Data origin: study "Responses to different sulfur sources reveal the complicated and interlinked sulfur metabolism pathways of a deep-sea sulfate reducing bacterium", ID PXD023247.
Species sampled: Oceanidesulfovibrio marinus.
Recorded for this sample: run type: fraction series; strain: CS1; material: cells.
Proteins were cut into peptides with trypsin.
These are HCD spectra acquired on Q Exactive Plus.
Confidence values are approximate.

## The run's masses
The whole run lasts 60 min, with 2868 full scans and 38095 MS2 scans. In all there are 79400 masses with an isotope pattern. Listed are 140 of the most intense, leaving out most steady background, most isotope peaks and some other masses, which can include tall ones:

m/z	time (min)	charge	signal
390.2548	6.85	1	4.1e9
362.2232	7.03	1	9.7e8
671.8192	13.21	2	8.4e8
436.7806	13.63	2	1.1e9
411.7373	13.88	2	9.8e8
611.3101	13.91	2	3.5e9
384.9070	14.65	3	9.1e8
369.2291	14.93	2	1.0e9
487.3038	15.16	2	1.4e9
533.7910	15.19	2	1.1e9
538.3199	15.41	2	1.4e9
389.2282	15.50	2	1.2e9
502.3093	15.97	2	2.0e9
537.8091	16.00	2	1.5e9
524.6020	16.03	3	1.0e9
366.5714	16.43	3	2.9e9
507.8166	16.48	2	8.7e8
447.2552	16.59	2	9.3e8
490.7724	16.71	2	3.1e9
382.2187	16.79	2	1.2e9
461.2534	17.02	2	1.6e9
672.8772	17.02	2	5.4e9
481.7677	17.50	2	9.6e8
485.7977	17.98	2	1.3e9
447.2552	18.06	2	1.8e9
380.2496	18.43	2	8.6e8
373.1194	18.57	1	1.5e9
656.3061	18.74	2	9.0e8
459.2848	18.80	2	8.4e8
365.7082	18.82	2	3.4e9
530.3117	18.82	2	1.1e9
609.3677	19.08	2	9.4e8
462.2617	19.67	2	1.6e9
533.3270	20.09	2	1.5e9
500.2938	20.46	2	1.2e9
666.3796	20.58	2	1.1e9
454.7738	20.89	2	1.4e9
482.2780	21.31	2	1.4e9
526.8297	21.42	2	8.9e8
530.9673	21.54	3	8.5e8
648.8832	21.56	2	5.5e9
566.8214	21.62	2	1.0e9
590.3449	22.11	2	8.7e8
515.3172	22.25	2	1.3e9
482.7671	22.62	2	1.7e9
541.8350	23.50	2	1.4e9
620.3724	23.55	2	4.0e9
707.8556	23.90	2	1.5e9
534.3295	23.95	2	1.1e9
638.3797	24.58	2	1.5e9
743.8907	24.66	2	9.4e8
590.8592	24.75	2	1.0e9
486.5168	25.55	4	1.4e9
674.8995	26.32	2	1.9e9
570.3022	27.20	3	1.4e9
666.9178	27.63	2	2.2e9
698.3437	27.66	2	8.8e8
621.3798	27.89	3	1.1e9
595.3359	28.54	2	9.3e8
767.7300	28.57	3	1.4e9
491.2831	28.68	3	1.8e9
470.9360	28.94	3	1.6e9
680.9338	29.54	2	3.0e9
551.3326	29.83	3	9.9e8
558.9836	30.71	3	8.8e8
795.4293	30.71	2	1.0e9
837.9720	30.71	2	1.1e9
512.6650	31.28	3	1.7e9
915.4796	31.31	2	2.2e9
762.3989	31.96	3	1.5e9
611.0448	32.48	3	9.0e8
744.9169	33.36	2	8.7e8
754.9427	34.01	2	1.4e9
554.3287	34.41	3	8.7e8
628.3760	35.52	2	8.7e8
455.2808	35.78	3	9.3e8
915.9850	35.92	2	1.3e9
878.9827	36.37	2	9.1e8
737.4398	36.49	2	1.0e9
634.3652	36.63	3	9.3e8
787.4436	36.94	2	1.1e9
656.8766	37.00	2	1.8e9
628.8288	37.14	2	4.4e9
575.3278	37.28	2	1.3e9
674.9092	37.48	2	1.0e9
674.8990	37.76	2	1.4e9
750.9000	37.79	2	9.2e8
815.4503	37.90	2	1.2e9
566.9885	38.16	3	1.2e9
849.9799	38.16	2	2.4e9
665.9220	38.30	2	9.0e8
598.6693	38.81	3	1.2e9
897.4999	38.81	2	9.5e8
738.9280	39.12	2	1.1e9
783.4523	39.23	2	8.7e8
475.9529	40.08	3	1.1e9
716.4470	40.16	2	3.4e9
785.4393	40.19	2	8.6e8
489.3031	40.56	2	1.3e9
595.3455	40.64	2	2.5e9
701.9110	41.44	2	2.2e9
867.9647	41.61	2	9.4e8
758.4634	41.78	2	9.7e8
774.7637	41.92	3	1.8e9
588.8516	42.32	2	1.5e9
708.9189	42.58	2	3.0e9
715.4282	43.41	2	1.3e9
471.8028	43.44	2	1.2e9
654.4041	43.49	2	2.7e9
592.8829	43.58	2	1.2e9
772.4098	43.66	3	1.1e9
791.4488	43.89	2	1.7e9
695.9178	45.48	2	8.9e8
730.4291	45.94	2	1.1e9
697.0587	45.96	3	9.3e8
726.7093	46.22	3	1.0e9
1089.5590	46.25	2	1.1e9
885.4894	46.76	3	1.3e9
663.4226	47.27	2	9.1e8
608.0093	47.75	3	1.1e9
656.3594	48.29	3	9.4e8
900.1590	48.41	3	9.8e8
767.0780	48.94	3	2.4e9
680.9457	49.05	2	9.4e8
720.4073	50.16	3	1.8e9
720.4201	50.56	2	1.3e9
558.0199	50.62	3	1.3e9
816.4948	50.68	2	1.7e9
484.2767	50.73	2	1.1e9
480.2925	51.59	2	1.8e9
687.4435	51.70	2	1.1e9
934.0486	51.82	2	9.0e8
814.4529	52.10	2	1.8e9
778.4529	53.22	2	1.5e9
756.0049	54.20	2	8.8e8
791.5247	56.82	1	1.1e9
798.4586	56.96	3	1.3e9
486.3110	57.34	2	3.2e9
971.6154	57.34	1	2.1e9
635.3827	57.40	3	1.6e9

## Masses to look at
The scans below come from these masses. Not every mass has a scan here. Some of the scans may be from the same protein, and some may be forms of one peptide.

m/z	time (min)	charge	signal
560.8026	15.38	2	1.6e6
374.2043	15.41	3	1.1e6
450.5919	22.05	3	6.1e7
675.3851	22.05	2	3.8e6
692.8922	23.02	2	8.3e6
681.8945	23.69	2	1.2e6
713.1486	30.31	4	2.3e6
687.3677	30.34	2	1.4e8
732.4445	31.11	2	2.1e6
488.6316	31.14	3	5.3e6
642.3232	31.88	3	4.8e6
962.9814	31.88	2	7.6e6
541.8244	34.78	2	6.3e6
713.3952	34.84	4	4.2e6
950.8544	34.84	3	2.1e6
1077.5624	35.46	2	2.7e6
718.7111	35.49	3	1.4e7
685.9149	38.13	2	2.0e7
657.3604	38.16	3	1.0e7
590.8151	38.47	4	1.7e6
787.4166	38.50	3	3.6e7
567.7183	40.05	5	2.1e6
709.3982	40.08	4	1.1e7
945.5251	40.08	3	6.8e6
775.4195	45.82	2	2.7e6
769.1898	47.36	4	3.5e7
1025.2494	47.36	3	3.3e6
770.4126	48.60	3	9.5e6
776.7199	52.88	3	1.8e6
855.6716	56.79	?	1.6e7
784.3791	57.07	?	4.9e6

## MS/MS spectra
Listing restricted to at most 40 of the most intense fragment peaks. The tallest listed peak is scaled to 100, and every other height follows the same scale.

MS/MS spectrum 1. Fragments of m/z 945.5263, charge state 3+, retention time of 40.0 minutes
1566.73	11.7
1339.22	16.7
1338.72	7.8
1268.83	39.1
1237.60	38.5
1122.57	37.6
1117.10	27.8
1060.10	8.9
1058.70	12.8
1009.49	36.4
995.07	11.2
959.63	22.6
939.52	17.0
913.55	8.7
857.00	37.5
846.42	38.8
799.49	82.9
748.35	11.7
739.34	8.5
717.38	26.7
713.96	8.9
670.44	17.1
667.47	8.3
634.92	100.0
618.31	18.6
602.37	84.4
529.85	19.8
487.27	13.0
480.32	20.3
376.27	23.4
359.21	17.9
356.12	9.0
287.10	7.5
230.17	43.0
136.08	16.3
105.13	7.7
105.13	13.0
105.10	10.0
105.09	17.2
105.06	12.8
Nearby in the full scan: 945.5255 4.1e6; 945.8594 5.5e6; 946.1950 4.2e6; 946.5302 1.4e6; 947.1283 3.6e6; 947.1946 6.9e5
Candidate peptides:
1. [+229.1629]-EQMVEYLN[+0.9840]GNSAPIVK[+229.1629]PEK[+229.1629] | 98%
Identified fragments: 136.08: imm Y, 230.17: intact tag, 287.10: int N[+0.9840]GN, 359.21: b1, 376.27: y1, 480.32: y4^2, 487.27: b2, 529.85: y5^2, 602.37: y3, 618.31: b3, 634.92: y7^2, 667.47: int PIVK[+229.1629], 670.44: y8^2, 713.96: y9^2, 717.38: b4, 799.49: y11^2, 846.42: b5, 857.00: y12^2, 913.55: y13^2, 939.52: parent-18^3, 959.63: y4, 995.07: y14^2, 1009.49: b6, 1058.70: y5, 1117.10: b16^2, 1122.57: b7, 1237.60: b8, 1268.83: y7, 1566.73: b12

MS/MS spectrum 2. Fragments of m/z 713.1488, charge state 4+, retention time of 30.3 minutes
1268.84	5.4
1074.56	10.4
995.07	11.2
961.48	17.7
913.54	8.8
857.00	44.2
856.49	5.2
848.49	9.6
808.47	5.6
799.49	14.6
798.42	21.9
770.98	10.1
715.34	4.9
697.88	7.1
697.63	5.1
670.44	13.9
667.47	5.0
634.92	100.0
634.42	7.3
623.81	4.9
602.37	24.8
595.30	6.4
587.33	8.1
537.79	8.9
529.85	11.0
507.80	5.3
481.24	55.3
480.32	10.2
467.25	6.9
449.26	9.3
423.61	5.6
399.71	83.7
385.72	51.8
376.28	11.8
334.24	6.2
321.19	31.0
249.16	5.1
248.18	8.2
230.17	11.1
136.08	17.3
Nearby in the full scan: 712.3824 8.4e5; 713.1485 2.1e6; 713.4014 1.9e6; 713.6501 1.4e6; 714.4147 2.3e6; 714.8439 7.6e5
Compared with scan 1, the neutral mass is about 15.01 Da heavier. Shared peaks include that scan's y1, y3, y4^2, y5^2, y7, y7^2, y8^2 and y11^2.
Candidate peptides:
1. [+229.1629]-EQM[+15.9949]VEYLNGNSAPIVK[+229.1629]PEK[+229.1629] | 99%
Identified fragments: 136.08: imm Y, 230.17: intact tag, 376.28: y1, 423.61: y7^3, 480.32: y4^2, 529.85: y5^2, 602.37: y3, 634.92: y7^2, 667.47: int PIVK[+229.1629], 670.44: y8^2, 770.98: y10^2, 798.42: b5-64, 799.49: y11^2, 961.48: b6-64, 1074.56: b7-64, 1268.84: y7

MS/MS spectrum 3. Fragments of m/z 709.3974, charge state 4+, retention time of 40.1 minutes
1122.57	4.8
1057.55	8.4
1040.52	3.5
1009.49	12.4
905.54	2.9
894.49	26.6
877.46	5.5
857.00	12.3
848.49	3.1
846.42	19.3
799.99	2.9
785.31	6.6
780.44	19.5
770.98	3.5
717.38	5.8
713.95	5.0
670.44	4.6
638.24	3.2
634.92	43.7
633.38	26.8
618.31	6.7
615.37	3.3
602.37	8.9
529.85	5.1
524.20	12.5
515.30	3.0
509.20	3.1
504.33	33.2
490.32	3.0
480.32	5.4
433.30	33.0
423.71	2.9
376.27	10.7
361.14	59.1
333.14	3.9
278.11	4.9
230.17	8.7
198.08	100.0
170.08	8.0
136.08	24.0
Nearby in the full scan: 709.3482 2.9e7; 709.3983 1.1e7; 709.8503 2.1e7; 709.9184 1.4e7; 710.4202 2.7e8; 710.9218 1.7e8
The same neutral mass as scan 1, in a different charge state and at about the same time. Recurring here: scan 1's y1, y3, y4^2, y5^2, y7^2, y8^2, y9^2 and y12^2.
Candidate peptides:
1. [+229.1629]-EQMVEYLN[+0.9840]GNSAPIVK[+229.1629]PEK[+229.1629] | 75%
2. [+229.1629]-EQMVEYLNGN[+0.9840]SAPIVK[+229.1629]PEK[+229.1629] | 15%
Identified fragments, assuming the first: 136.08: imm Y, 230.17: intact tag, 376.27: y1, 480.32: y4^2, 529.85: y5^2, 602.37: y3, 618.31: b3, 634.92: y7^2, 670.44: y8^2, 713.95: y9^2, 717.38: b4, 770.98: y10^2, 846.42: b5, 848.49: y12-17^2, 857.00: y12^2, 1009.49: b6, 1122.57: b7

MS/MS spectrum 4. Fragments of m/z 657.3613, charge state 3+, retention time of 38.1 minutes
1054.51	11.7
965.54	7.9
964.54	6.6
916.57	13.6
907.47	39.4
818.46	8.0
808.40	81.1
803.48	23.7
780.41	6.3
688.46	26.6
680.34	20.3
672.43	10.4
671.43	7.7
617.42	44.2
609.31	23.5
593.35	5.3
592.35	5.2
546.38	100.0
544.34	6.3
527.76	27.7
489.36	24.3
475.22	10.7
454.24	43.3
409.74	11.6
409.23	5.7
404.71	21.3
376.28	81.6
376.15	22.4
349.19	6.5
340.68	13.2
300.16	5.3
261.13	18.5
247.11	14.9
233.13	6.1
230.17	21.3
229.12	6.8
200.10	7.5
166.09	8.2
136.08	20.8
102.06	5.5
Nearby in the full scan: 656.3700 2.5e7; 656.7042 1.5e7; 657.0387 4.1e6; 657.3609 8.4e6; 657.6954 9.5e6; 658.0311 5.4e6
Candidate peptides:
1. [+229.1629]-SYEAQVM[+15.9949]LDAAGIK[+229.1629] | 99%
Identified fragments: 102.06: imm E, 136.08: imm Y, 200.10: int AQ, 229.12: int LD, 230.17: intact tag, 233.13: int M[+15.9949]L-28, 247.11: int VM[+15.9949], 261.13: int M[+15.9949]L, 300.16: int LDA, 376.15: int M[+15.9949]LD, 376.28: y1, 475.22: int VM[+15.9949]LD, 489.36: y2, 546.38: y3, 609.31: b3, 617.42: y4, 671.43: y5-17, 680.34: b4, 688.46: y5, 780.41: a5, 803.48: y6, 808.40: b5, 907.47: b6, 916.57: y7, 1054.51: b7

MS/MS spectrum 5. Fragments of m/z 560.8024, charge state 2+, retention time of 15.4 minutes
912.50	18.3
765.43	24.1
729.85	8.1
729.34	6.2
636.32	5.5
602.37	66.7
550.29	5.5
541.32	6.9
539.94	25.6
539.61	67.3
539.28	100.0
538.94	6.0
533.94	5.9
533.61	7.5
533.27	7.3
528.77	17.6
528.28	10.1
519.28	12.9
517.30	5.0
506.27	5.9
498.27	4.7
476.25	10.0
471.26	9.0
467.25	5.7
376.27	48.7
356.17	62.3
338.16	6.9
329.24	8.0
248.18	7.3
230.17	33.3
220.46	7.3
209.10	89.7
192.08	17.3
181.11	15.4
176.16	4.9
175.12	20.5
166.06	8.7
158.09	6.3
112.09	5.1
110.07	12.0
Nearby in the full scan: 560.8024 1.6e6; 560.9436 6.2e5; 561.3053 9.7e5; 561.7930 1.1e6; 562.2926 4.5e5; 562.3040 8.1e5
Candidate peptides:
1. AHFYPEK[+229.1629] | 95%
Identified fragments: 110.07: imm H, 181.11: a2, 209.10: b2, 230.17: intact tag, 338.16: b3-18, 356.17: b3, 376.27: y1, 602.37: y3, 765.43: y4, 912.50: y5

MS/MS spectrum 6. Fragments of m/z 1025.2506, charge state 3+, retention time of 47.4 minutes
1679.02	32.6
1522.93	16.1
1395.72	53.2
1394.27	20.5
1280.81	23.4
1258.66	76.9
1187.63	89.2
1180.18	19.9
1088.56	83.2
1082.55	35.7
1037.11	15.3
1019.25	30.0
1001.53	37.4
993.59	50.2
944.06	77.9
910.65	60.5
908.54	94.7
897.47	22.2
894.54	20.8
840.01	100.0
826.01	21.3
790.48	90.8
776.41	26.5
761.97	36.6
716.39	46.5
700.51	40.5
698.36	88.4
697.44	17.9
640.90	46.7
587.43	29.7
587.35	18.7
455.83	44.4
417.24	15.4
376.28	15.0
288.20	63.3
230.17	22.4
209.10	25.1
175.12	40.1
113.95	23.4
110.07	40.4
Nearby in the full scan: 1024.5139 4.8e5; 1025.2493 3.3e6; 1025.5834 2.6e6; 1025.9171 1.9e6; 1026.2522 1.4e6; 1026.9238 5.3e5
Candidate peptides:
1. [+229.1629]-K[+229.1629]LPIPGTDLEGVHAVSGLDEAVEIR | 99%
Identified fragments: 110.07: imm H, 175.12: y1, 209.10: int HA, 230.17: intact tag, 288.20: y2, 417.24: y3, 455.83: b4^2, 587.35: y5, 587.43: b1, 640.90: b8^2, 697.44: b9^2, 698.36: y13^2, 700.51: b2, 716.39: y6, 761.97: b10^2, 776.41: y15^2, 790.48: b11^2, 840.01: b12^2, 897.47: y17^2, 908.54: b13^2, 910.65: b4, 944.06: b14^2, 993.59: b15^2, 1001.53: y9, 1019.25: parent-18^3, 1037.11: b16^2, 1082.55: y21^2, 1088.56: y10, 1187.63: y11, 1258.66: y12, 1280.81: b8, 1395.72: y13, 1522.93: b10, 1679.02: b12

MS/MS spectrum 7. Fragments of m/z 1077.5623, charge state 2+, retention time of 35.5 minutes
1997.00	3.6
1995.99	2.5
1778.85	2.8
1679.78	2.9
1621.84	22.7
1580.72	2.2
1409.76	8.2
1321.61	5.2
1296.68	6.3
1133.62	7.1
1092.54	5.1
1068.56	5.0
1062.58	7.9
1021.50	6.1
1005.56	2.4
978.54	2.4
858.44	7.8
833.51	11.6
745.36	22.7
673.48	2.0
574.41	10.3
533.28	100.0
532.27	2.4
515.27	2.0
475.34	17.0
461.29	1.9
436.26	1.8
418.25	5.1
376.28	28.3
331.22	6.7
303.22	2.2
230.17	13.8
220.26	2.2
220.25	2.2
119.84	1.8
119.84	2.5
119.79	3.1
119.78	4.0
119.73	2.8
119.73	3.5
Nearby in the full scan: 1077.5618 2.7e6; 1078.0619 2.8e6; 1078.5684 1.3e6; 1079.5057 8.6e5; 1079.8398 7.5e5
Candidate peptides:
1. [+229.1629]-TSDPDIYAGGDC[+57.0215]VVVK[+229.1629] | 99%
Identified fragments: 230.17: intact tag, 303.22: a1, 331.22: b1, 376.28: y1, 418.25: b2, 475.34: y2, 515.27: b3-18, 533.28: b3, 574.41: y3, 673.48: y4, 745.36: b5, 833.51: y5, 858.44: b6, 1005.56: y7, 1021.50: b7, 1062.58: y8, 1068.56: parent-18^2, 1092.54: b8, 1133.62: y9, 1296.68: y10, 1321.61: b11, 1409.76: y11, 1580.72: b13, 1621.84: y13, 1679.78: b14, 1778.85: b15

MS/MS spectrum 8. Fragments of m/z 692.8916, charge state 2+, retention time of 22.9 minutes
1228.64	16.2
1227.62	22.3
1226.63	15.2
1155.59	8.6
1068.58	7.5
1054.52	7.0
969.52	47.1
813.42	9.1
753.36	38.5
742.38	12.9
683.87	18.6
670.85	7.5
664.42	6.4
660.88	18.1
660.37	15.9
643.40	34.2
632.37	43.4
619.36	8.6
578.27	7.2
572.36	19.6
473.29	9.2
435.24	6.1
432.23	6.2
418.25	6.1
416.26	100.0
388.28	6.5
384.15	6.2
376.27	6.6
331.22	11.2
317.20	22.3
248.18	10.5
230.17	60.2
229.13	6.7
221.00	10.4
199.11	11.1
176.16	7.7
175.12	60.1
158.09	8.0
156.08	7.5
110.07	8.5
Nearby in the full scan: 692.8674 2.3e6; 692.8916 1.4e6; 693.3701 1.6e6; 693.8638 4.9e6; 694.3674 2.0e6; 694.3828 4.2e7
Candidate peptides:
1. [+229.1629]-SVGVAPNDGLAR | 99%
Identified fragments: 158.09: y1-17, 175.12: y1, 229.13: y2-17, 230.17: intact tag, 317.20: b1, 384.15: int PNDG, 388.28: a2, 416.26: y4, 473.29: b3, 572.36: b4, 643.40: b5, 742.38: y7, 813.42: y8, 969.52: b8, 1068.58: y11

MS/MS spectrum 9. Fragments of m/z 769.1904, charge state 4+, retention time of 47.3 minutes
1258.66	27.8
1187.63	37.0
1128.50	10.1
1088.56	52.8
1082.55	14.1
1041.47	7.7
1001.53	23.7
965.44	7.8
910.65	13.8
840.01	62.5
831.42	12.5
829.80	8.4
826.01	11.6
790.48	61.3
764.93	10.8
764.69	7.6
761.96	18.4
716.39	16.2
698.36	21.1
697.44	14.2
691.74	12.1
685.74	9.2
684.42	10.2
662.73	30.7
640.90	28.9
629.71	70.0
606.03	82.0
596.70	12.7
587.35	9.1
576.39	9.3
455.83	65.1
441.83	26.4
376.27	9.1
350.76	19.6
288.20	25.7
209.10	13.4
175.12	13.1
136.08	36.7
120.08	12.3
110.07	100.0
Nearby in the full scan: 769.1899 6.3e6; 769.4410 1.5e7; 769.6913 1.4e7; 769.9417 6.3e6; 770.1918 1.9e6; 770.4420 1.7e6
Same neutral mass as scan 6, in a different charge state and at about the same time. The peaks in common include that scan's y5, y6, y9, y10, y11, y12, y13^2 and y21^2.
Candidate peptides:
1. [+229.1629]-K[+229.1629]LPIPGTDLEGVHAVSGLDEAVEIR | 99%
Identified fragments: 110.07: imm H, 175.12: y1, 209.10: int HA, 288.20: y2, 350.76: b2^2, 455.83: b4^2, 587.35: y5, 606.03: b13^3, 629.71: b14^3, 640.90: b8^2, 662.73: b15^3, 691.74: b16^3, 697.44: b9^2, 698.36: y13^2, 716.39: y6, 761.96: b10^2, 764.69: parent-18^4, 764.93: parent-17^4, 790.48: b11^2, 829.80: b20^3, 831.42: y7, 840.01: b12^2, 910.65: b4, 1001.53: y9, 1082.55: y21^2, 1088.56: y10, 1187.63: y11, 1258.66: y12

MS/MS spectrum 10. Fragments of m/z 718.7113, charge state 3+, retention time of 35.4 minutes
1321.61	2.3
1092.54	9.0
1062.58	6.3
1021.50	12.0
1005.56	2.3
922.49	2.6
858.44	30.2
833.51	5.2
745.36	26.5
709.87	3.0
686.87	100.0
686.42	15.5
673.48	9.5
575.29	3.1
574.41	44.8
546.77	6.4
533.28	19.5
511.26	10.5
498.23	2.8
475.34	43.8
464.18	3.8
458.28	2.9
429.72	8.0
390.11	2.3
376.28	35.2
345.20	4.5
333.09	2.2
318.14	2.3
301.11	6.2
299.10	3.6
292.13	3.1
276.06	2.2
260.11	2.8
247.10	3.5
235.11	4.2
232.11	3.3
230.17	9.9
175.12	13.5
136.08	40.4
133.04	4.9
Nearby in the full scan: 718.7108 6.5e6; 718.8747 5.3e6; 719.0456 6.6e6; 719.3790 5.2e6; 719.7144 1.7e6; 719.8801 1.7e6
The same neutral mass as scan 7, at another charge and at about the same time. Recurring here: scan 7's b11, y1, y2, y3, y4, y5, y7 and y8.
Candidate peptides:
1. [+229.1629]-TSDPDIYAGGDC[+57.0215]VVVK[+229.1629] | 99%
Identified fragments: 133.04: imm C(cam), 136.08: imm Y, 230.17: intact tag, 232.11: int C[+57.0215]V-28, 235.11: int YA, 260.11: int C[+57.0215]V, 276.06: int DC[+57.0215], 292.13: int YAG, 301.11: int AGGD, 333.09: int GDC[+57.0215], 376.28: y1, 390.11: int GGDC[+57.0215], 475.34: y2, 533.28: b3, 574.41: y3, 673.48: y4, 745.36: b5, 833.51: y5, 858.44: b6, 1005.56: y7, 1021.50: b7, 1062.58: y8, 1092.54: b8, 1321.61: b11

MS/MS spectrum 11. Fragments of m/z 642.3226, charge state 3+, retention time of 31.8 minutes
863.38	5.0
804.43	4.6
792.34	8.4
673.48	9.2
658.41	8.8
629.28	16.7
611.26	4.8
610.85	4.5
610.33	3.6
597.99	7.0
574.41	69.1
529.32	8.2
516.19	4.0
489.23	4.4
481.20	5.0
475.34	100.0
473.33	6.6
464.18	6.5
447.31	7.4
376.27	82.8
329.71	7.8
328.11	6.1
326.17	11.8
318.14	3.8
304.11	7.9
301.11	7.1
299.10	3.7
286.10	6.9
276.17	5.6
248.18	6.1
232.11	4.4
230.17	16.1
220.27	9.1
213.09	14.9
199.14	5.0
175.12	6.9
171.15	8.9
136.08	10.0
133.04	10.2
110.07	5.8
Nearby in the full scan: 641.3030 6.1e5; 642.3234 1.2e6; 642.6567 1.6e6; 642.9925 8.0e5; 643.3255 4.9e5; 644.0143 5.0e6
Relative to scan 7, this peptide measures about 229.16 Da lighter. Recurring here: scan 7's y1, y2, y3 and y4. Shifted by that mass: that scan's b3 to 304.11, b5 to 516.19, b6 to 629.28, b7 to 792.34, b8 to 863.38.
Candidate peptides:
1. TSDPDIYAGGDC[+57.0215]VVVK[+229.1629] | 99%
Identified fragments: 133.04: imm C(cam), 136.08: imm Y, 171.15: int VV-28, 199.14: int VV, 213.09: int DP, 230.17: intact tag, 286.10: b3-18, 301.11: int AGGD, 304.11: b3, 326.17: int PDI, 328.11: int DPD, 376.27: y1, 475.34: y2, 489.23: int PDIY, 516.19: b5, 574.41: y3, 611.26: b6-18, 629.28: b6, 673.48: y4, 792.34: b7, 863.38: b8

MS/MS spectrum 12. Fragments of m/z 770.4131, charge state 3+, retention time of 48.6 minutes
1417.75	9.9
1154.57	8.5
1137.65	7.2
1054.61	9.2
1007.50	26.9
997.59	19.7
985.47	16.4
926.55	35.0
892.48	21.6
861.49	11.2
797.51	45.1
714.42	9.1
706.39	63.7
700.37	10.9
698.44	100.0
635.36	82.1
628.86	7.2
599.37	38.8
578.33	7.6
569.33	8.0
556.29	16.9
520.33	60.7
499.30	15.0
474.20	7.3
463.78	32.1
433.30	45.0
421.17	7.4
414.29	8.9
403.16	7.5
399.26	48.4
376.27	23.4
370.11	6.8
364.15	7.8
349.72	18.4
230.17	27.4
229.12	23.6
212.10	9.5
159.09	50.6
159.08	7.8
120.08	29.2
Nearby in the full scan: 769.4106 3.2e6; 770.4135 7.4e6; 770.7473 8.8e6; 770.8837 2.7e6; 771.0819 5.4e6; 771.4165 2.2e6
Candidate peptides:
1. [+229.1629]-AIGGAVVEAGTFDWADSGK[+229.1629] | 99%
Identified fragments: 120.08: imm F, 159.08: int GT, 159.09: imm W, 229.12: int VE, 230.17: intact tag, 364.15: int TFD, 376.27: y1, 414.29: b2, 421.17: int GTFD, 433.30: y2, 520.33: y3, 599.37: b5, 635.36: y4, 698.44: b6, 706.39: y5, 797.51: b7, 892.48: y6, 926.55: b8, 997.59: b9, 1007.50: y7, 1054.61: b10, 1137.65: b11-18, 1154.57: y8, 1417.75: b13

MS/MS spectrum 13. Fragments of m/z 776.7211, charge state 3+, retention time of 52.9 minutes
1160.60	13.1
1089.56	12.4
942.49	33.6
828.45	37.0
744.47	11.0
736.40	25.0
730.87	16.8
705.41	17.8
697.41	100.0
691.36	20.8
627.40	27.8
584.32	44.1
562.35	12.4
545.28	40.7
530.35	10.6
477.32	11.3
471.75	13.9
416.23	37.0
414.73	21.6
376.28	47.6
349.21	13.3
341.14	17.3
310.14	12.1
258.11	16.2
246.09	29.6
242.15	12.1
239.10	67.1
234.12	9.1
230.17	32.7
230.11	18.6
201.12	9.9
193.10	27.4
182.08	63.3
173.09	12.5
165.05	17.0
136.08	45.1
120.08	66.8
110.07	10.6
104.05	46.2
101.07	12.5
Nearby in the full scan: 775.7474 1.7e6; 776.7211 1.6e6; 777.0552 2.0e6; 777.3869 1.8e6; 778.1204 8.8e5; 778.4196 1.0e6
Candidate peptides:
1. [+229.1629]-ADPALMNFATQASLQETAGY | 99%
Identified fragments: 101.07: imm Q, 104.05: imm M, 120.08: imm F, 136.08: imm Y, 173.09: int AT, 182.08: y1, 201.12: int SL, 230.11: int TQ, 230.17: intact tag, 239.10: y2, 242.15: int LQ, 246.09: int MN, 258.11: int QE, 310.14: y3, 416.23: b2, 584.32: b4, 697.41: b5, 828.45: b6, 942.49: b7, 1089.56: b8, 1160.60: b9

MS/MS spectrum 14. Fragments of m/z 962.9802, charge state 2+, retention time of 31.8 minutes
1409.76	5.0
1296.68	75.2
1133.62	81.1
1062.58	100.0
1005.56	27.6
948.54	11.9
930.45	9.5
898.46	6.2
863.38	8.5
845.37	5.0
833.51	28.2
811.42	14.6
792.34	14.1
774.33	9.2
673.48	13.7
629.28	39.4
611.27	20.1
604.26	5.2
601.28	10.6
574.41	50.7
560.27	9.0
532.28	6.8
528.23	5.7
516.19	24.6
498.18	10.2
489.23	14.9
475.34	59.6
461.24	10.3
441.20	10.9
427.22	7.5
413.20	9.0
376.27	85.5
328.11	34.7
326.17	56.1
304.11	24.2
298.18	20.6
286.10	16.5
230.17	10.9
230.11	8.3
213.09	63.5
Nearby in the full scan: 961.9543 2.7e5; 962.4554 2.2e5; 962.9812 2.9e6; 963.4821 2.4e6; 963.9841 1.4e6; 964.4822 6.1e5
The same neutral mass as scan 11, at another charge and at about the same time. Shared peaks include that scan's b5, b6, b7, b8, y1, y2, y3 and y4.
Candidate peptides:
1. TSDPDIYAGGDC[+57.0215]VVVK[+229.1629] | 99%
Identified fragments: 213.09: int DP, 230.17: intact tag, 286.10: b3-18, 304.11: b3, 326.17: int PDI, 328.11: int DPD, 376.27: y1, 441.20: int DPDI, 475.34: y2, 489.23: int PDIY, 498.18: b5-18, 516.19: b5, 560.27: int PDIYA, 574.41: y3, 601.28: a6, 611.27: b6-18, 629.28: b6, 673.48: y4, 774.33: b7-18, 792.34: b7, 811.42: y13^2, 833.51: y5, 845.37: b8-18, 863.38: b8, 948.54: y6, 1005.56: y7, 1062.58: y8, 1133.62: y9, 1296.68: y10, 1409.76: y11

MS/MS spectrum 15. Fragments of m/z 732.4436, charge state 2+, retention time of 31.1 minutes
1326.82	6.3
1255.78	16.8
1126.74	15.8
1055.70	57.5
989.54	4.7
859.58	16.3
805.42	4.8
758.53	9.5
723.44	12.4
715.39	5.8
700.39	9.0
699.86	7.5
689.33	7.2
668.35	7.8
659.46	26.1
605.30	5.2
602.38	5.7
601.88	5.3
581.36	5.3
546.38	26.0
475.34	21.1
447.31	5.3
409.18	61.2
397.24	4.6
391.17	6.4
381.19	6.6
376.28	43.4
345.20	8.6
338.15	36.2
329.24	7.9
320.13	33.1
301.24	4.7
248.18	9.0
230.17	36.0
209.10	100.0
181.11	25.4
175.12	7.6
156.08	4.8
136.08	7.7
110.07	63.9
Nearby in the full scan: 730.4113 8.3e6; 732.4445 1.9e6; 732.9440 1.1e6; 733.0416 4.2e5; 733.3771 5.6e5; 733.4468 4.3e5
Candidate peptides:
1. HAEAPVTVLAVK[+229.1629] | 99%
Identified fragments: 110.07: imm H, 181.11: a2, 209.10: b2, 230.17: intact tag, 320.13: b3-18, 338.15: b3, 376.28: y1, 381.19: a4, 391.17: b4-18, 397.24: int PVTV, 409.18: b4, 475.34: y2, 546.38: y3, 581.36: int PVTVLA, 605.30: b6, 659.46: y4, 723.44: parent-18^2, 758.53: y5, 805.42: b8, 859.58: y6, 989.54: b10, 1055.70: y8, 1126.74: y9, 1255.78: y10, 1326.82: y11

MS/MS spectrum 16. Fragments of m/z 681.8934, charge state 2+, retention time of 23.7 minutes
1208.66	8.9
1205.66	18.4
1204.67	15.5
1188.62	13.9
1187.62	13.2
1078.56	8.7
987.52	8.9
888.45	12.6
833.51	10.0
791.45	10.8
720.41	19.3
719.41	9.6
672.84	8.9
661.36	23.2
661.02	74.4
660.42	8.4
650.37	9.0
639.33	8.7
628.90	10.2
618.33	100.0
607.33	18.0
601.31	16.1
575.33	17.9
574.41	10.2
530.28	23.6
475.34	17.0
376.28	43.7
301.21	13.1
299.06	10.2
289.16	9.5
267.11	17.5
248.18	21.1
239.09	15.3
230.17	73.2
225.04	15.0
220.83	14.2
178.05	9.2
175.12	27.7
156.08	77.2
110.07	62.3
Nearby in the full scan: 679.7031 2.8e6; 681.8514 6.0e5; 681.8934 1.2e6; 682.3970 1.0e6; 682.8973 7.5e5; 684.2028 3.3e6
Against scan 14, this peptide measures about 562.17 Da lighter. Recurring here: that scan's y1, y2, y3 and y5. Shifted by that mass: scan 14's b8 to 301.21 (b1 here).
Candidate peptides:
1. [+229.1629]-AGGDC[+57.0215]VVVK[+229.1629] | 99%
Identified fragments: 230.17: intact tag, 301.21: b1, 376.28: y1, 475.34: y2, 530.28: b4, 574.41: y3, 833.51: y5, 888.45: b7, 987.52: b8

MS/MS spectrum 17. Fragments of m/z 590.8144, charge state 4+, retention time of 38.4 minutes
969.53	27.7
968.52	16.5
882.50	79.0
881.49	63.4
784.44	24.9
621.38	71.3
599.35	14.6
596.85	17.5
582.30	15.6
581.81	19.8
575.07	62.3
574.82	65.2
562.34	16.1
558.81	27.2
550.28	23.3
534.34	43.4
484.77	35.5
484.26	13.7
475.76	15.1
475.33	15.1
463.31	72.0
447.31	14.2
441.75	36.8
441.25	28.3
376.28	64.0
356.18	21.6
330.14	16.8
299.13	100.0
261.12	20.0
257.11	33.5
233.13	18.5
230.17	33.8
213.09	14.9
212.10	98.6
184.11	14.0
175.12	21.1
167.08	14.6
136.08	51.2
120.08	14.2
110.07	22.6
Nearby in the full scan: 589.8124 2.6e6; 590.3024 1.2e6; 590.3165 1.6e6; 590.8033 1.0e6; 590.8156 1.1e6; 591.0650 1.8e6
Candidate peptides:
1. [+229.1629]-GLETIALHAGYTPDSETLSR | 60%
Identified fragments: 110.07: imm H, 136.08: imm Y, 175.12: y1, 230.17: intact tag, 596.85: b10^2

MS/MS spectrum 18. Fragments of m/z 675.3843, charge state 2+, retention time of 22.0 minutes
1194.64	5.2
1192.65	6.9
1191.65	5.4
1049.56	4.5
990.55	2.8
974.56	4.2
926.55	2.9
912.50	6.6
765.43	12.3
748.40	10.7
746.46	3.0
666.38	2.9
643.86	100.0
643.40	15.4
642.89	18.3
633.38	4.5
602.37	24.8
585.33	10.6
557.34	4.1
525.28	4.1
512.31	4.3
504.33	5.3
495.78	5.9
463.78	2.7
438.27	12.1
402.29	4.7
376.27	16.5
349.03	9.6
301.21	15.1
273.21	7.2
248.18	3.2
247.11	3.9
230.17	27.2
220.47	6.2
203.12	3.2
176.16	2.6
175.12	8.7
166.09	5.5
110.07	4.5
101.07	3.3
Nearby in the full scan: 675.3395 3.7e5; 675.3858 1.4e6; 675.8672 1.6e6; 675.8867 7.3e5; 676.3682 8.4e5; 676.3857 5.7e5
Against scan 5, the neutral mass is about 229.16 Da heavier. Recurring here: scan 5's y1, y3, y4 and y5. Shifted by that mass: that scan's b2 to 438.27, b3 to 585.33.
Candidate peptides:
1. [+229.1629]-AHFYPEK[+229.1629] | 99%
Identified fragments: 110.07: imm H, 230.17: intact tag, 273.21: a1, 301.21: b1, 376.27: y1, 438.27: b2, 525.28: y6^2, 557.34: a3, 585.33: b3, 602.37: y3, 666.38: parent-18^2, 748.40: b4, 765.43: y4, 912.50: y5, 1049.56: y6

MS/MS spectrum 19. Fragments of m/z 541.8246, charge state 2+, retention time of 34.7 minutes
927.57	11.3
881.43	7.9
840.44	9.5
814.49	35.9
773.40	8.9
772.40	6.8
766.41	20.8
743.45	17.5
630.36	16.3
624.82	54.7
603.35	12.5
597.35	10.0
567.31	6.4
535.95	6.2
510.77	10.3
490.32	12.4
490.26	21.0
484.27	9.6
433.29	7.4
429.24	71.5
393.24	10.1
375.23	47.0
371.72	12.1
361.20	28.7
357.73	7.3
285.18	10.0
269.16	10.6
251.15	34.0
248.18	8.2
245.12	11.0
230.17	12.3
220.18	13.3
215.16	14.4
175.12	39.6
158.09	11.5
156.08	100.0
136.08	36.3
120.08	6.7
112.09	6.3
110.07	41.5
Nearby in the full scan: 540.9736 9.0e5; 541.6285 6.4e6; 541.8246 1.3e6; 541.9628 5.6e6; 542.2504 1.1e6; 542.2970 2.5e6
Candidate peptides:
1. [+229.1629]-GLETIALH | 95%
Identified fragments: 110.07: imm H, 156.08: y1, 230.17: intact tag, 251.15: y2-18, 269.16: y2, 630.36: b4, 743.45: b5, 814.49: b6, 927.57: b7

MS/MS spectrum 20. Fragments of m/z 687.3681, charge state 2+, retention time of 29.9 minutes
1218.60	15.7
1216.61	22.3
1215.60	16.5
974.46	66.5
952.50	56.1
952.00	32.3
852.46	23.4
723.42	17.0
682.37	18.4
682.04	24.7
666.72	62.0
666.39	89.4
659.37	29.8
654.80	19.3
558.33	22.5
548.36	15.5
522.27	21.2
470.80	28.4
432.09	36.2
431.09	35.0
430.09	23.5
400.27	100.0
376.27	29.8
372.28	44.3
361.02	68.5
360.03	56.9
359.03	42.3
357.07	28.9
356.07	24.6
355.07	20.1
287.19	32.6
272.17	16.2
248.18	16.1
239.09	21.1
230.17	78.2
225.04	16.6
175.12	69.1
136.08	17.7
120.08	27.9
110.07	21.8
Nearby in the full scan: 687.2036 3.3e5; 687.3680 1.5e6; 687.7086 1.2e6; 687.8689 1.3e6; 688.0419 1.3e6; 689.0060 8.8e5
Candidate peptides:
1. [+229.1629]-GLPPEEFAER | 99%
Identified fragments: 120.08: imm F, 175.12: y1, 230.17: intact tag, 287.19: b1, 372.28: a2, 400.27: b2, 522.27: y4, 723.42: b5, 852.46: b6, 974.46: y8

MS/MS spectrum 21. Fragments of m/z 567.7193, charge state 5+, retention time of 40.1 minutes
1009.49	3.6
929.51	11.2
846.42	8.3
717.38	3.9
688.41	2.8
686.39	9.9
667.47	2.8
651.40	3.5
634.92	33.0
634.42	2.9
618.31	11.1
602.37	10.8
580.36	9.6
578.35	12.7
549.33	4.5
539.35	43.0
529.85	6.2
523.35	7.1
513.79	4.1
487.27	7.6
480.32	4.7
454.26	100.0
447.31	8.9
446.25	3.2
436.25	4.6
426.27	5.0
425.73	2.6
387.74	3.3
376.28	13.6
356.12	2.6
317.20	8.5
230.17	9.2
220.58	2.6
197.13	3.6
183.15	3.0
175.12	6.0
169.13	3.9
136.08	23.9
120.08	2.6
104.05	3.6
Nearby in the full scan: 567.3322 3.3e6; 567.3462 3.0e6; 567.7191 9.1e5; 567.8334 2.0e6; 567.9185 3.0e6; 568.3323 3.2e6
Same neutral mass as scan 1, in a different charge state and at about the same time. The peaks in common include scan 1's b4, b5, b6, y1, y3, y4^2, y5^2 and y7^2.
Candidate peptides:
1. [+229.1629]-EQMVEYLN[+0.9840]GNSAPIVK[+229.1629]PEK[+229.1629] | 80%
2. [+229.1629]-EQMVEYLNGN[+0.9840]SAPIVK[+229.1629]PEK[+229.1629] | 15%
Identified fragments, assuming the first: 104.05: imm M, 136.08: imm Y, 230.17: intact tag, 376.28: y1, 480.32: y4^2, 487.27: b2, 529.85: y5^2, 602.37: y3, 618.31: b3, 634.92: y7^2, 667.47: int PIVK[+229.1629], 717.38: b4, 846.42: b5, 1009.49: b6

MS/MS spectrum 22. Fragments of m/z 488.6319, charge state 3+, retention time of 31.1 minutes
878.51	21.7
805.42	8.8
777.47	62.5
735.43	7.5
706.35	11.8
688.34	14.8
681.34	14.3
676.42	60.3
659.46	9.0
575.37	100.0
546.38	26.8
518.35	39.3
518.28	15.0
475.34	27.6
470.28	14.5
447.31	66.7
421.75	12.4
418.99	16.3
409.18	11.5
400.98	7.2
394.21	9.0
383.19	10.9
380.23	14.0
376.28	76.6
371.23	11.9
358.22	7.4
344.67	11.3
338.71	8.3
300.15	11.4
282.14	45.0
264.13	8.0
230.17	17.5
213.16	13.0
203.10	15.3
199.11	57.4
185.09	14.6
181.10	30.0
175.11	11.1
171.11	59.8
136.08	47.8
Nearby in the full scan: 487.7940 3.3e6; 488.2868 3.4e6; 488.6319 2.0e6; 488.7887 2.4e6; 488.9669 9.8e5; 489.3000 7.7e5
Same neutral mass as scan 15, at another charge and at about the same time. Recurring here: scan 15's b4, b8, y1, y2, y3 and y4.
Candidate peptides:
1. HAEAPVTVLAVK[+229.1629] | 99%
Identified fragments: 230.17: intact tag, 344.67: b7-18^2, 376.28: y1, 394.21: b8-18^2, 409.18: b4, 475.34: y2, 546.38: y3, 659.46: y4, 688.34: b7-18, 706.35: b7, 805.42: b8

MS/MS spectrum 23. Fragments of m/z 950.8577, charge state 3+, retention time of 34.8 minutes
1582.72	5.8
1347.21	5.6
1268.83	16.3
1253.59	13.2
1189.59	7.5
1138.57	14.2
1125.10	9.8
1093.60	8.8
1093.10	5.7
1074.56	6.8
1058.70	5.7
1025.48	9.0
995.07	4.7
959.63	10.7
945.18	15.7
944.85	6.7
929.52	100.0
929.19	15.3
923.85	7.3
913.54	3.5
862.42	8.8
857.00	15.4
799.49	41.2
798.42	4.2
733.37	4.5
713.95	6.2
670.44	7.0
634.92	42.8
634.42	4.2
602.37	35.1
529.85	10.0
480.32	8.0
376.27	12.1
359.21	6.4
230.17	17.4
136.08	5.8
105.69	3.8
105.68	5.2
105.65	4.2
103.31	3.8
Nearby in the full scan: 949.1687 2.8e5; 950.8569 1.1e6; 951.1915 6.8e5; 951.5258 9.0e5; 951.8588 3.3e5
Relative to scan 2, the neutral mass is about 0.99 Da heavier. Recurring here: that scan's y1, y3, y4^2, y5^2, y7, y7^2, y8^2 and y11^2.
Candidate peptides:
1. [+229.1629]-EQM[+15.9949]VEYLN[+0.9840]GNSAPIVK[+229.1629]PEK[+229.1629] | 98%
Identified fragments: 136.08: imm Y, 230.17: intact tag, 359.21: b1, 376.27: y1, 480.32: y4^2, 529.85: y5^2, 602.37: y3, 634.92: y7^2, 670.44: y8^2, 713.95: y9^2, 733.37: b4, 798.42: b5-64, 799.49: y11^2, 857.00: y12^2, 862.42: b5, 913.54: y13^2, 929.52: parent-64^3, 944.85: parent-18^3, 945.18: parent-17^3, 959.63: y4, 995.07: y14^2, 1025.48: b6, 1058.70: y5, 1074.56: b7-64, 1125.10: b16^2, 1138.57: b7, 1189.59: b8-64, 1253.59: b8, 1268.83: y7, 1582.72: b12

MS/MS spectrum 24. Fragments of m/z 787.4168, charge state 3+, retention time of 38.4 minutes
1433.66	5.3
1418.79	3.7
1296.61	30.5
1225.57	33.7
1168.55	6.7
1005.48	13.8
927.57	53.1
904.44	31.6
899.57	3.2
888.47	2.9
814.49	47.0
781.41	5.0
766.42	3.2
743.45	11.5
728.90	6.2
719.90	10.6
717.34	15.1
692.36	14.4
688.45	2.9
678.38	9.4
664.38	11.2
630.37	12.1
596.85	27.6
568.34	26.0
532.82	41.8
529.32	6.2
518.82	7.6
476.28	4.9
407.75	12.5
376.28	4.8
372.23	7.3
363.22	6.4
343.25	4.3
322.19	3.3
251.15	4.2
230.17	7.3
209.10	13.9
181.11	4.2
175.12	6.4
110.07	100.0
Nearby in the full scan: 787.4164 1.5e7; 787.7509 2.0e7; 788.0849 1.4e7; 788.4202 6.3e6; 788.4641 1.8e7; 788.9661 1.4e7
Compared with scan 19, the neutral mass is about 1277.59 Da heavier. Shared peaks include that scan's b4, b5, b6 and b7. Shifted by that mass: that scan's y1 to 1433.66 (y13 here).
Candidate peptides:
1. [+229.1629]-GLETIALHAGYTPDSETLSR | 98%
Identified fragments: 110.07: imm H, 175.12: y1, 181.11: int HA-28, 209.10: int HA, 230.17: intact tag, 251.15: int LH, 322.19: int ALH, 476.28: y4, 529.32: b3, 532.82: b8^2, 568.34: b9^2, 596.85: b10^2, 630.37: b4, 678.38: b11^2, 692.36: y6, 717.34: y13^2, 719.90: b12-18^2, 728.90: b12^2, 743.45: b5, 781.41: parent-18^3, 814.49: b6, 899.57: a7, 904.44: y8, 927.57: b7, 1005.48: y9, 1168.55: y10, 1225.57: y11, 1296.61: y12, 1433.66: y13

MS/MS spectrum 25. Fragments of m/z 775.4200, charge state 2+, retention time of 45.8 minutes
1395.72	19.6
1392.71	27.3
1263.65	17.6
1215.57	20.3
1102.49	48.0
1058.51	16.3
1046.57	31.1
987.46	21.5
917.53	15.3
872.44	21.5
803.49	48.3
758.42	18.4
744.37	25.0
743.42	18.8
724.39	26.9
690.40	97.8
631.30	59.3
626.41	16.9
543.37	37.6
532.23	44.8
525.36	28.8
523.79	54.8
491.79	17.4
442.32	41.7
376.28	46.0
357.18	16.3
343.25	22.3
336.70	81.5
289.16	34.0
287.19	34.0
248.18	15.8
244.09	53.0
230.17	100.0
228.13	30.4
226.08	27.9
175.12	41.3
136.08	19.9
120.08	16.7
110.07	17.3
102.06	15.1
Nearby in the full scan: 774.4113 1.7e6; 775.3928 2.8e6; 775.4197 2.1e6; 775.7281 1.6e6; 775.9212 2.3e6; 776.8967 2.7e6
Candidate peptides:
1. [+229.1629]-GPGAVFGFGLEGGR | 40%
Identified fragments: 102.06: imm E, 120.08: imm F, 175.12: y1, 230.17: intact tag, 287.19: b1, 289.16: y3, 1263.65: y13

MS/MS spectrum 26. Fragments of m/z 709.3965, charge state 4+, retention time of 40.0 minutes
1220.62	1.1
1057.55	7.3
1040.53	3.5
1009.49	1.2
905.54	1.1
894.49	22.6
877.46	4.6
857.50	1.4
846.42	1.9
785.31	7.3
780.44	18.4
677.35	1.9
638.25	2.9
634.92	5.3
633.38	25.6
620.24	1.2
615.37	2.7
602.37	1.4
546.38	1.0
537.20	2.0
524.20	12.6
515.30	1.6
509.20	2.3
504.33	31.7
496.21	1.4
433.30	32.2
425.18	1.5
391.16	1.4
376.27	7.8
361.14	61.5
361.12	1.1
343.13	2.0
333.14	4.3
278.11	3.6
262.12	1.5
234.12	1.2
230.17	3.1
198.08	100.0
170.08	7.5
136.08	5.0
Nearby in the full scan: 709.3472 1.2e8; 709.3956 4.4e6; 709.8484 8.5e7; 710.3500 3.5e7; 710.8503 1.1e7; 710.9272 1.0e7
The same neutral mass as scan 1, at another charge and at about the same time. The peaks in common include that scan's b5, b6, y1, y3 and y7^2.
Candidate peptides:
1. [+229.1629]-EQMVEYLN[+0.9840]GNSAPIVK[+229.1629]PEK[+229.1629] | 55%
2. [+229.1629]-EQMVEYLNGN[+0.9840]SAPIVK[+229.1629]PEK[+229.1629] | 10%
Identified fragments, assuming the first: 136.08: imm Y, 230.17: intact tag, 376.27: y1, 602.37: y3, 634.92: y7^2, 846.42: b5, 1009.49: b6

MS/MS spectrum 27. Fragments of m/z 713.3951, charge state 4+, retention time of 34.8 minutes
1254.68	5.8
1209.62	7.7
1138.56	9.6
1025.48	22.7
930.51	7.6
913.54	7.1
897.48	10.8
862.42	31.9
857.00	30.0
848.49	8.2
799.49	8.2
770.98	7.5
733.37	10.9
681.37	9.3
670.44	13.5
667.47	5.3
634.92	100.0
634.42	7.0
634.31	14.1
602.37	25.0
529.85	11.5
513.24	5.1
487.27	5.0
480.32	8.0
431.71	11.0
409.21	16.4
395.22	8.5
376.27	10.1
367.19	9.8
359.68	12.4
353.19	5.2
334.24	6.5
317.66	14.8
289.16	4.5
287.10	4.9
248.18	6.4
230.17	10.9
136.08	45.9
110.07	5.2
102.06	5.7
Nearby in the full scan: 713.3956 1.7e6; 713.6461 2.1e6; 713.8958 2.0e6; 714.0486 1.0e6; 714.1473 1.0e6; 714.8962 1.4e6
Same neutral mass as scan 23, at another charge and at about the same time. Shared peaks include scan 23's y3, y4^2, y5^2, y7^2, y8^2, y11^2, y12^2 and y13^2.
Candidate peptides:
1. [+229.1629]-EQM[+15.9949]VEYLN[+0.9840]GNSAPIVK[+229.1629]PEK[+229.1629] | 98%
Identified fragments: 102.06: imm E, 136.08: imm Y, 230.17: intact tag, 287.10: int N[+0.9840]GN, 376.27: y1, 480.32: y4^2, 487.27: b2, 529.85: y5^2, 602.37: y3, 634.31: b3, 634.92: y7^2, 667.47: int PIVK[+229.1629], 670.44: y8^2, 733.37: b4, 770.98: y10^2, 799.49: y11^2, 848.49: y12-17^2, 857.00: y12^2, 862.42: b5, 913.54: y13^2, 1025.48: b6, 1138.56: b7

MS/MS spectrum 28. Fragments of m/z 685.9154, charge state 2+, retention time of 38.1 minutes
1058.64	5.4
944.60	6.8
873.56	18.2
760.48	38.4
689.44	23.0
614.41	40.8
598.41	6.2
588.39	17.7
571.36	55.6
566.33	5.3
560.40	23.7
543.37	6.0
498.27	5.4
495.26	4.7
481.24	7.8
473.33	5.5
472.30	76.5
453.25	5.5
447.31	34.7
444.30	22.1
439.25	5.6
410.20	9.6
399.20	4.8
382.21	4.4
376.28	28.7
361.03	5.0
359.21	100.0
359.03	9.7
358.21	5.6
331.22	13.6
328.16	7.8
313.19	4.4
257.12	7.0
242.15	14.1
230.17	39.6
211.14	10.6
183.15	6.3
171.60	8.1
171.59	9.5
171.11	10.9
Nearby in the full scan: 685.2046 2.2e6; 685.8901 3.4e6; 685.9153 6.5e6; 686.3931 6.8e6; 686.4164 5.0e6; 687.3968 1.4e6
Candidate peptides: no confident match

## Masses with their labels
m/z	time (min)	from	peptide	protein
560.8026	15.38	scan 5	AHFYPEK[+229.1629]	Pyridine nucleotide-disulfide oxidoreductase (A0ABX6NGD9)
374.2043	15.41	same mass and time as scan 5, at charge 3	AHFYPEK[+229.1629]	Pyridine nucleotide-disulfide oxidoreductase (A0ABX6NGD9)
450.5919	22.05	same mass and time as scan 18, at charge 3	[+229.1629]-AHFYPEK[+229.1629]	Pyridine nucleotide-disulfide oxidoreductase (A0ABX6NGD9)
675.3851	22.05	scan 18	[+229.1629]-AHFYPEK[+229.1629]	Pyridine nucleotide-disulfide oxidoreductase (A0ABX6NGD9)
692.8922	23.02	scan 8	[+229.1629]-SVGVAPNDGLAR	Pyridine nucleotide-disulfide oxidoreductase (A0ABX6NGD9)
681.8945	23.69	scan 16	[+229.1629]-AGGDC[+57.0215]VVVK[+229.1629]	Pyridine nucleotide-disulfide oxidoreductase (A0ABX6NGD9)
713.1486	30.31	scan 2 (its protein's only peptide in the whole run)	[+229.1629]-EQM[+15.9949]VEYLNGNSAPIVK[+229.1629]PEK[+229.1629]	C-type cytochrome (A0ABX6NFC9) (rests on one peptide)
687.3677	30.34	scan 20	[+229.1629]-GLPPEEFAER	Pyridine nucleotide-disulfide oxidoreductase (A0ABX6NGD9)
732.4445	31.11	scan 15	HAEAPVTVLAVK[+229.1629]	DUF1847 domain-containing protein (A0A6P1ZKR5)
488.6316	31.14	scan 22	HAEAPVTVLAVK[+229.1629]	DUF1847 domain-containing protein (A0A6P1ZKR5)
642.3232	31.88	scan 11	TSDPDIYAGGDC[+57.0215]VVVK[+229.1629]	Pyridine nucleotide-disulfide oxidoreductase (A0ABX6NGD9)
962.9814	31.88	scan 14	TSDPDIYAGGDC[+57.0215]VVVK[+229.1629]	Pyridine nucleotide-disulfide oxidoreductase (A0ABX6NGD9)
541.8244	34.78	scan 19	[+229.1629]-GLETIALH	Aminotransferase class V-fold PLP-dependent enzyme (A0ABX6N9W3)
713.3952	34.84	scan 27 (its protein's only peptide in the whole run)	[+229.1629]-EQM[+15.9949]VEYLN[+0.9840]GNSAPIVK[+229.1629]PEK[+229.1629]	C-type cytochrome (A0ABX6NFC9) (rests on one peptide)
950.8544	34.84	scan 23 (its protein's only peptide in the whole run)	[+229.1629]-EQM[+15.9949]VEYLN[+0.9840]GNSAPIVK[+229.1629]PEK[+229.1629]	C-type cytochrome (A0ABX6NFC9) (rests on one peptide)
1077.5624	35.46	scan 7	[+229.1629]-TSDPDIYAGGDC[+57.0215]VVVK[+229.1629]	Pyridine nucleotide-disulfide oxidoreductase (A0ABX6NGD9)
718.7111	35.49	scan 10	[+229.1629]-TSDPDIYAGGDC[+57.0215]VVVK[+229.1629]	Pyridine nucleotide-disulfide oxidoreductase (A0ABX6NGD9)
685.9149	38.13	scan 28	no label	-
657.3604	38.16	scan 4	[+229.1629]-SYEAQVM[+15.9949]LDAAGIK[+229.1629]	Pyridine nucleotide-disulfide oxidoreductase (A0ABX6NGD9)
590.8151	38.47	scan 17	[+229.1629]-GLETIALHAGYTPDSETLSR (uncertain)	Aminotransferase class V-fold PLP-dependent enzyme (A0ABX6N9W3), if the peptide is right
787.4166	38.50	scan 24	[+229.1629]-GLETIALHAGYTPDSETLSR	Aminotransferase class V-fold PLP-dependent enzyme (A0ABX6N9W3)
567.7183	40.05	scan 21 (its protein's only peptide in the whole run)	[+229.1629]-EQMVEYLN[+0.9840]GNSAPIVK[+229.1629]PEK[+229.1629] (site uncertain)	C-type cytochrome (A0ABX6NFC9) (rests on one peptide)
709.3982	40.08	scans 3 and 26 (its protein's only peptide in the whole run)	[+229.1629]-EQMVEYLN[+0.9840]GNSAPIVK[+229.1629]PEK[+229.1629] (site uncertain)	C-type cytochrome (A0ABX6NFC9) (rests on one peptide)
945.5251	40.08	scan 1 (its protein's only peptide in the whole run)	[+229.1629]-EQMVEYLN[+0.9840]GNSAPIVK[+229.1629]PEK[+229.1629]	C-type cytochrome (A0ABX6NFC9) (rests on one peptide)
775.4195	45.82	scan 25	[+229.1629]-GPGAVFGFGLEGGR (only a guess)	Aminotransferase class V-fold PLP-dependent enzyme (A0ABX6N9W3), if the peptide is right
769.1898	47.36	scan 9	[+229.1629]-K[+229.1629]LPIPGTDLEGVHAVSGLDEAVEIR	Pyridine nucleotide-disulfide oxidoreductase (A0ABX6NGD9)
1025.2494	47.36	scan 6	[+229.1629]-K[+229.1629]LPIPGTDLEGVHAVSGLDEAVEIR	Pyridine nucleotide-disulfide oxidoreductase (A0ABX6NGD9)
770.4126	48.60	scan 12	[+229.1629]-AIGGAVVEAGTFDWADSGK[+229.1629]	Aminotransferase class V-fold PLP-dependent enzyme (A0ABX6N9W3)
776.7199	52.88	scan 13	[+229.1629]-ADPALMNFATQASLQETAGY	DUF1847 domain-containing protein (A0A6P1ZKR5)
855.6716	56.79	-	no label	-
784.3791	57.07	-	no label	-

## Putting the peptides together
- Scans 4, 5, 6, 7, 8, 9, 10, 11, 14, 16, 18 and 20: 7 peptides of Pyridine nucleotide-disulfide oxidoreductase (E8L03_12370, A0ABX6NGD9). These scans cover residues 126-150, 252-263, 283-298, 376-382, 466-475 and 538-551 of its 570 residues.
- Scans 12, 19 and 24: 3 peptides of Aminotransferase class V-fold PLP-dependent enzyme (E8L03_00025, A0ABX6N9W3). These scans cover residues 5-24 and 215-233 of its 433 residues. Scans 17 and 25 may belong here too.
- Scans 13, 15 and 22: 2 peptides of DUF1847 domain-containing protein (DQK91_04405, A0A6P1ZKR5). These scans cover residues 49-68 and 192-203 of its 230 residues.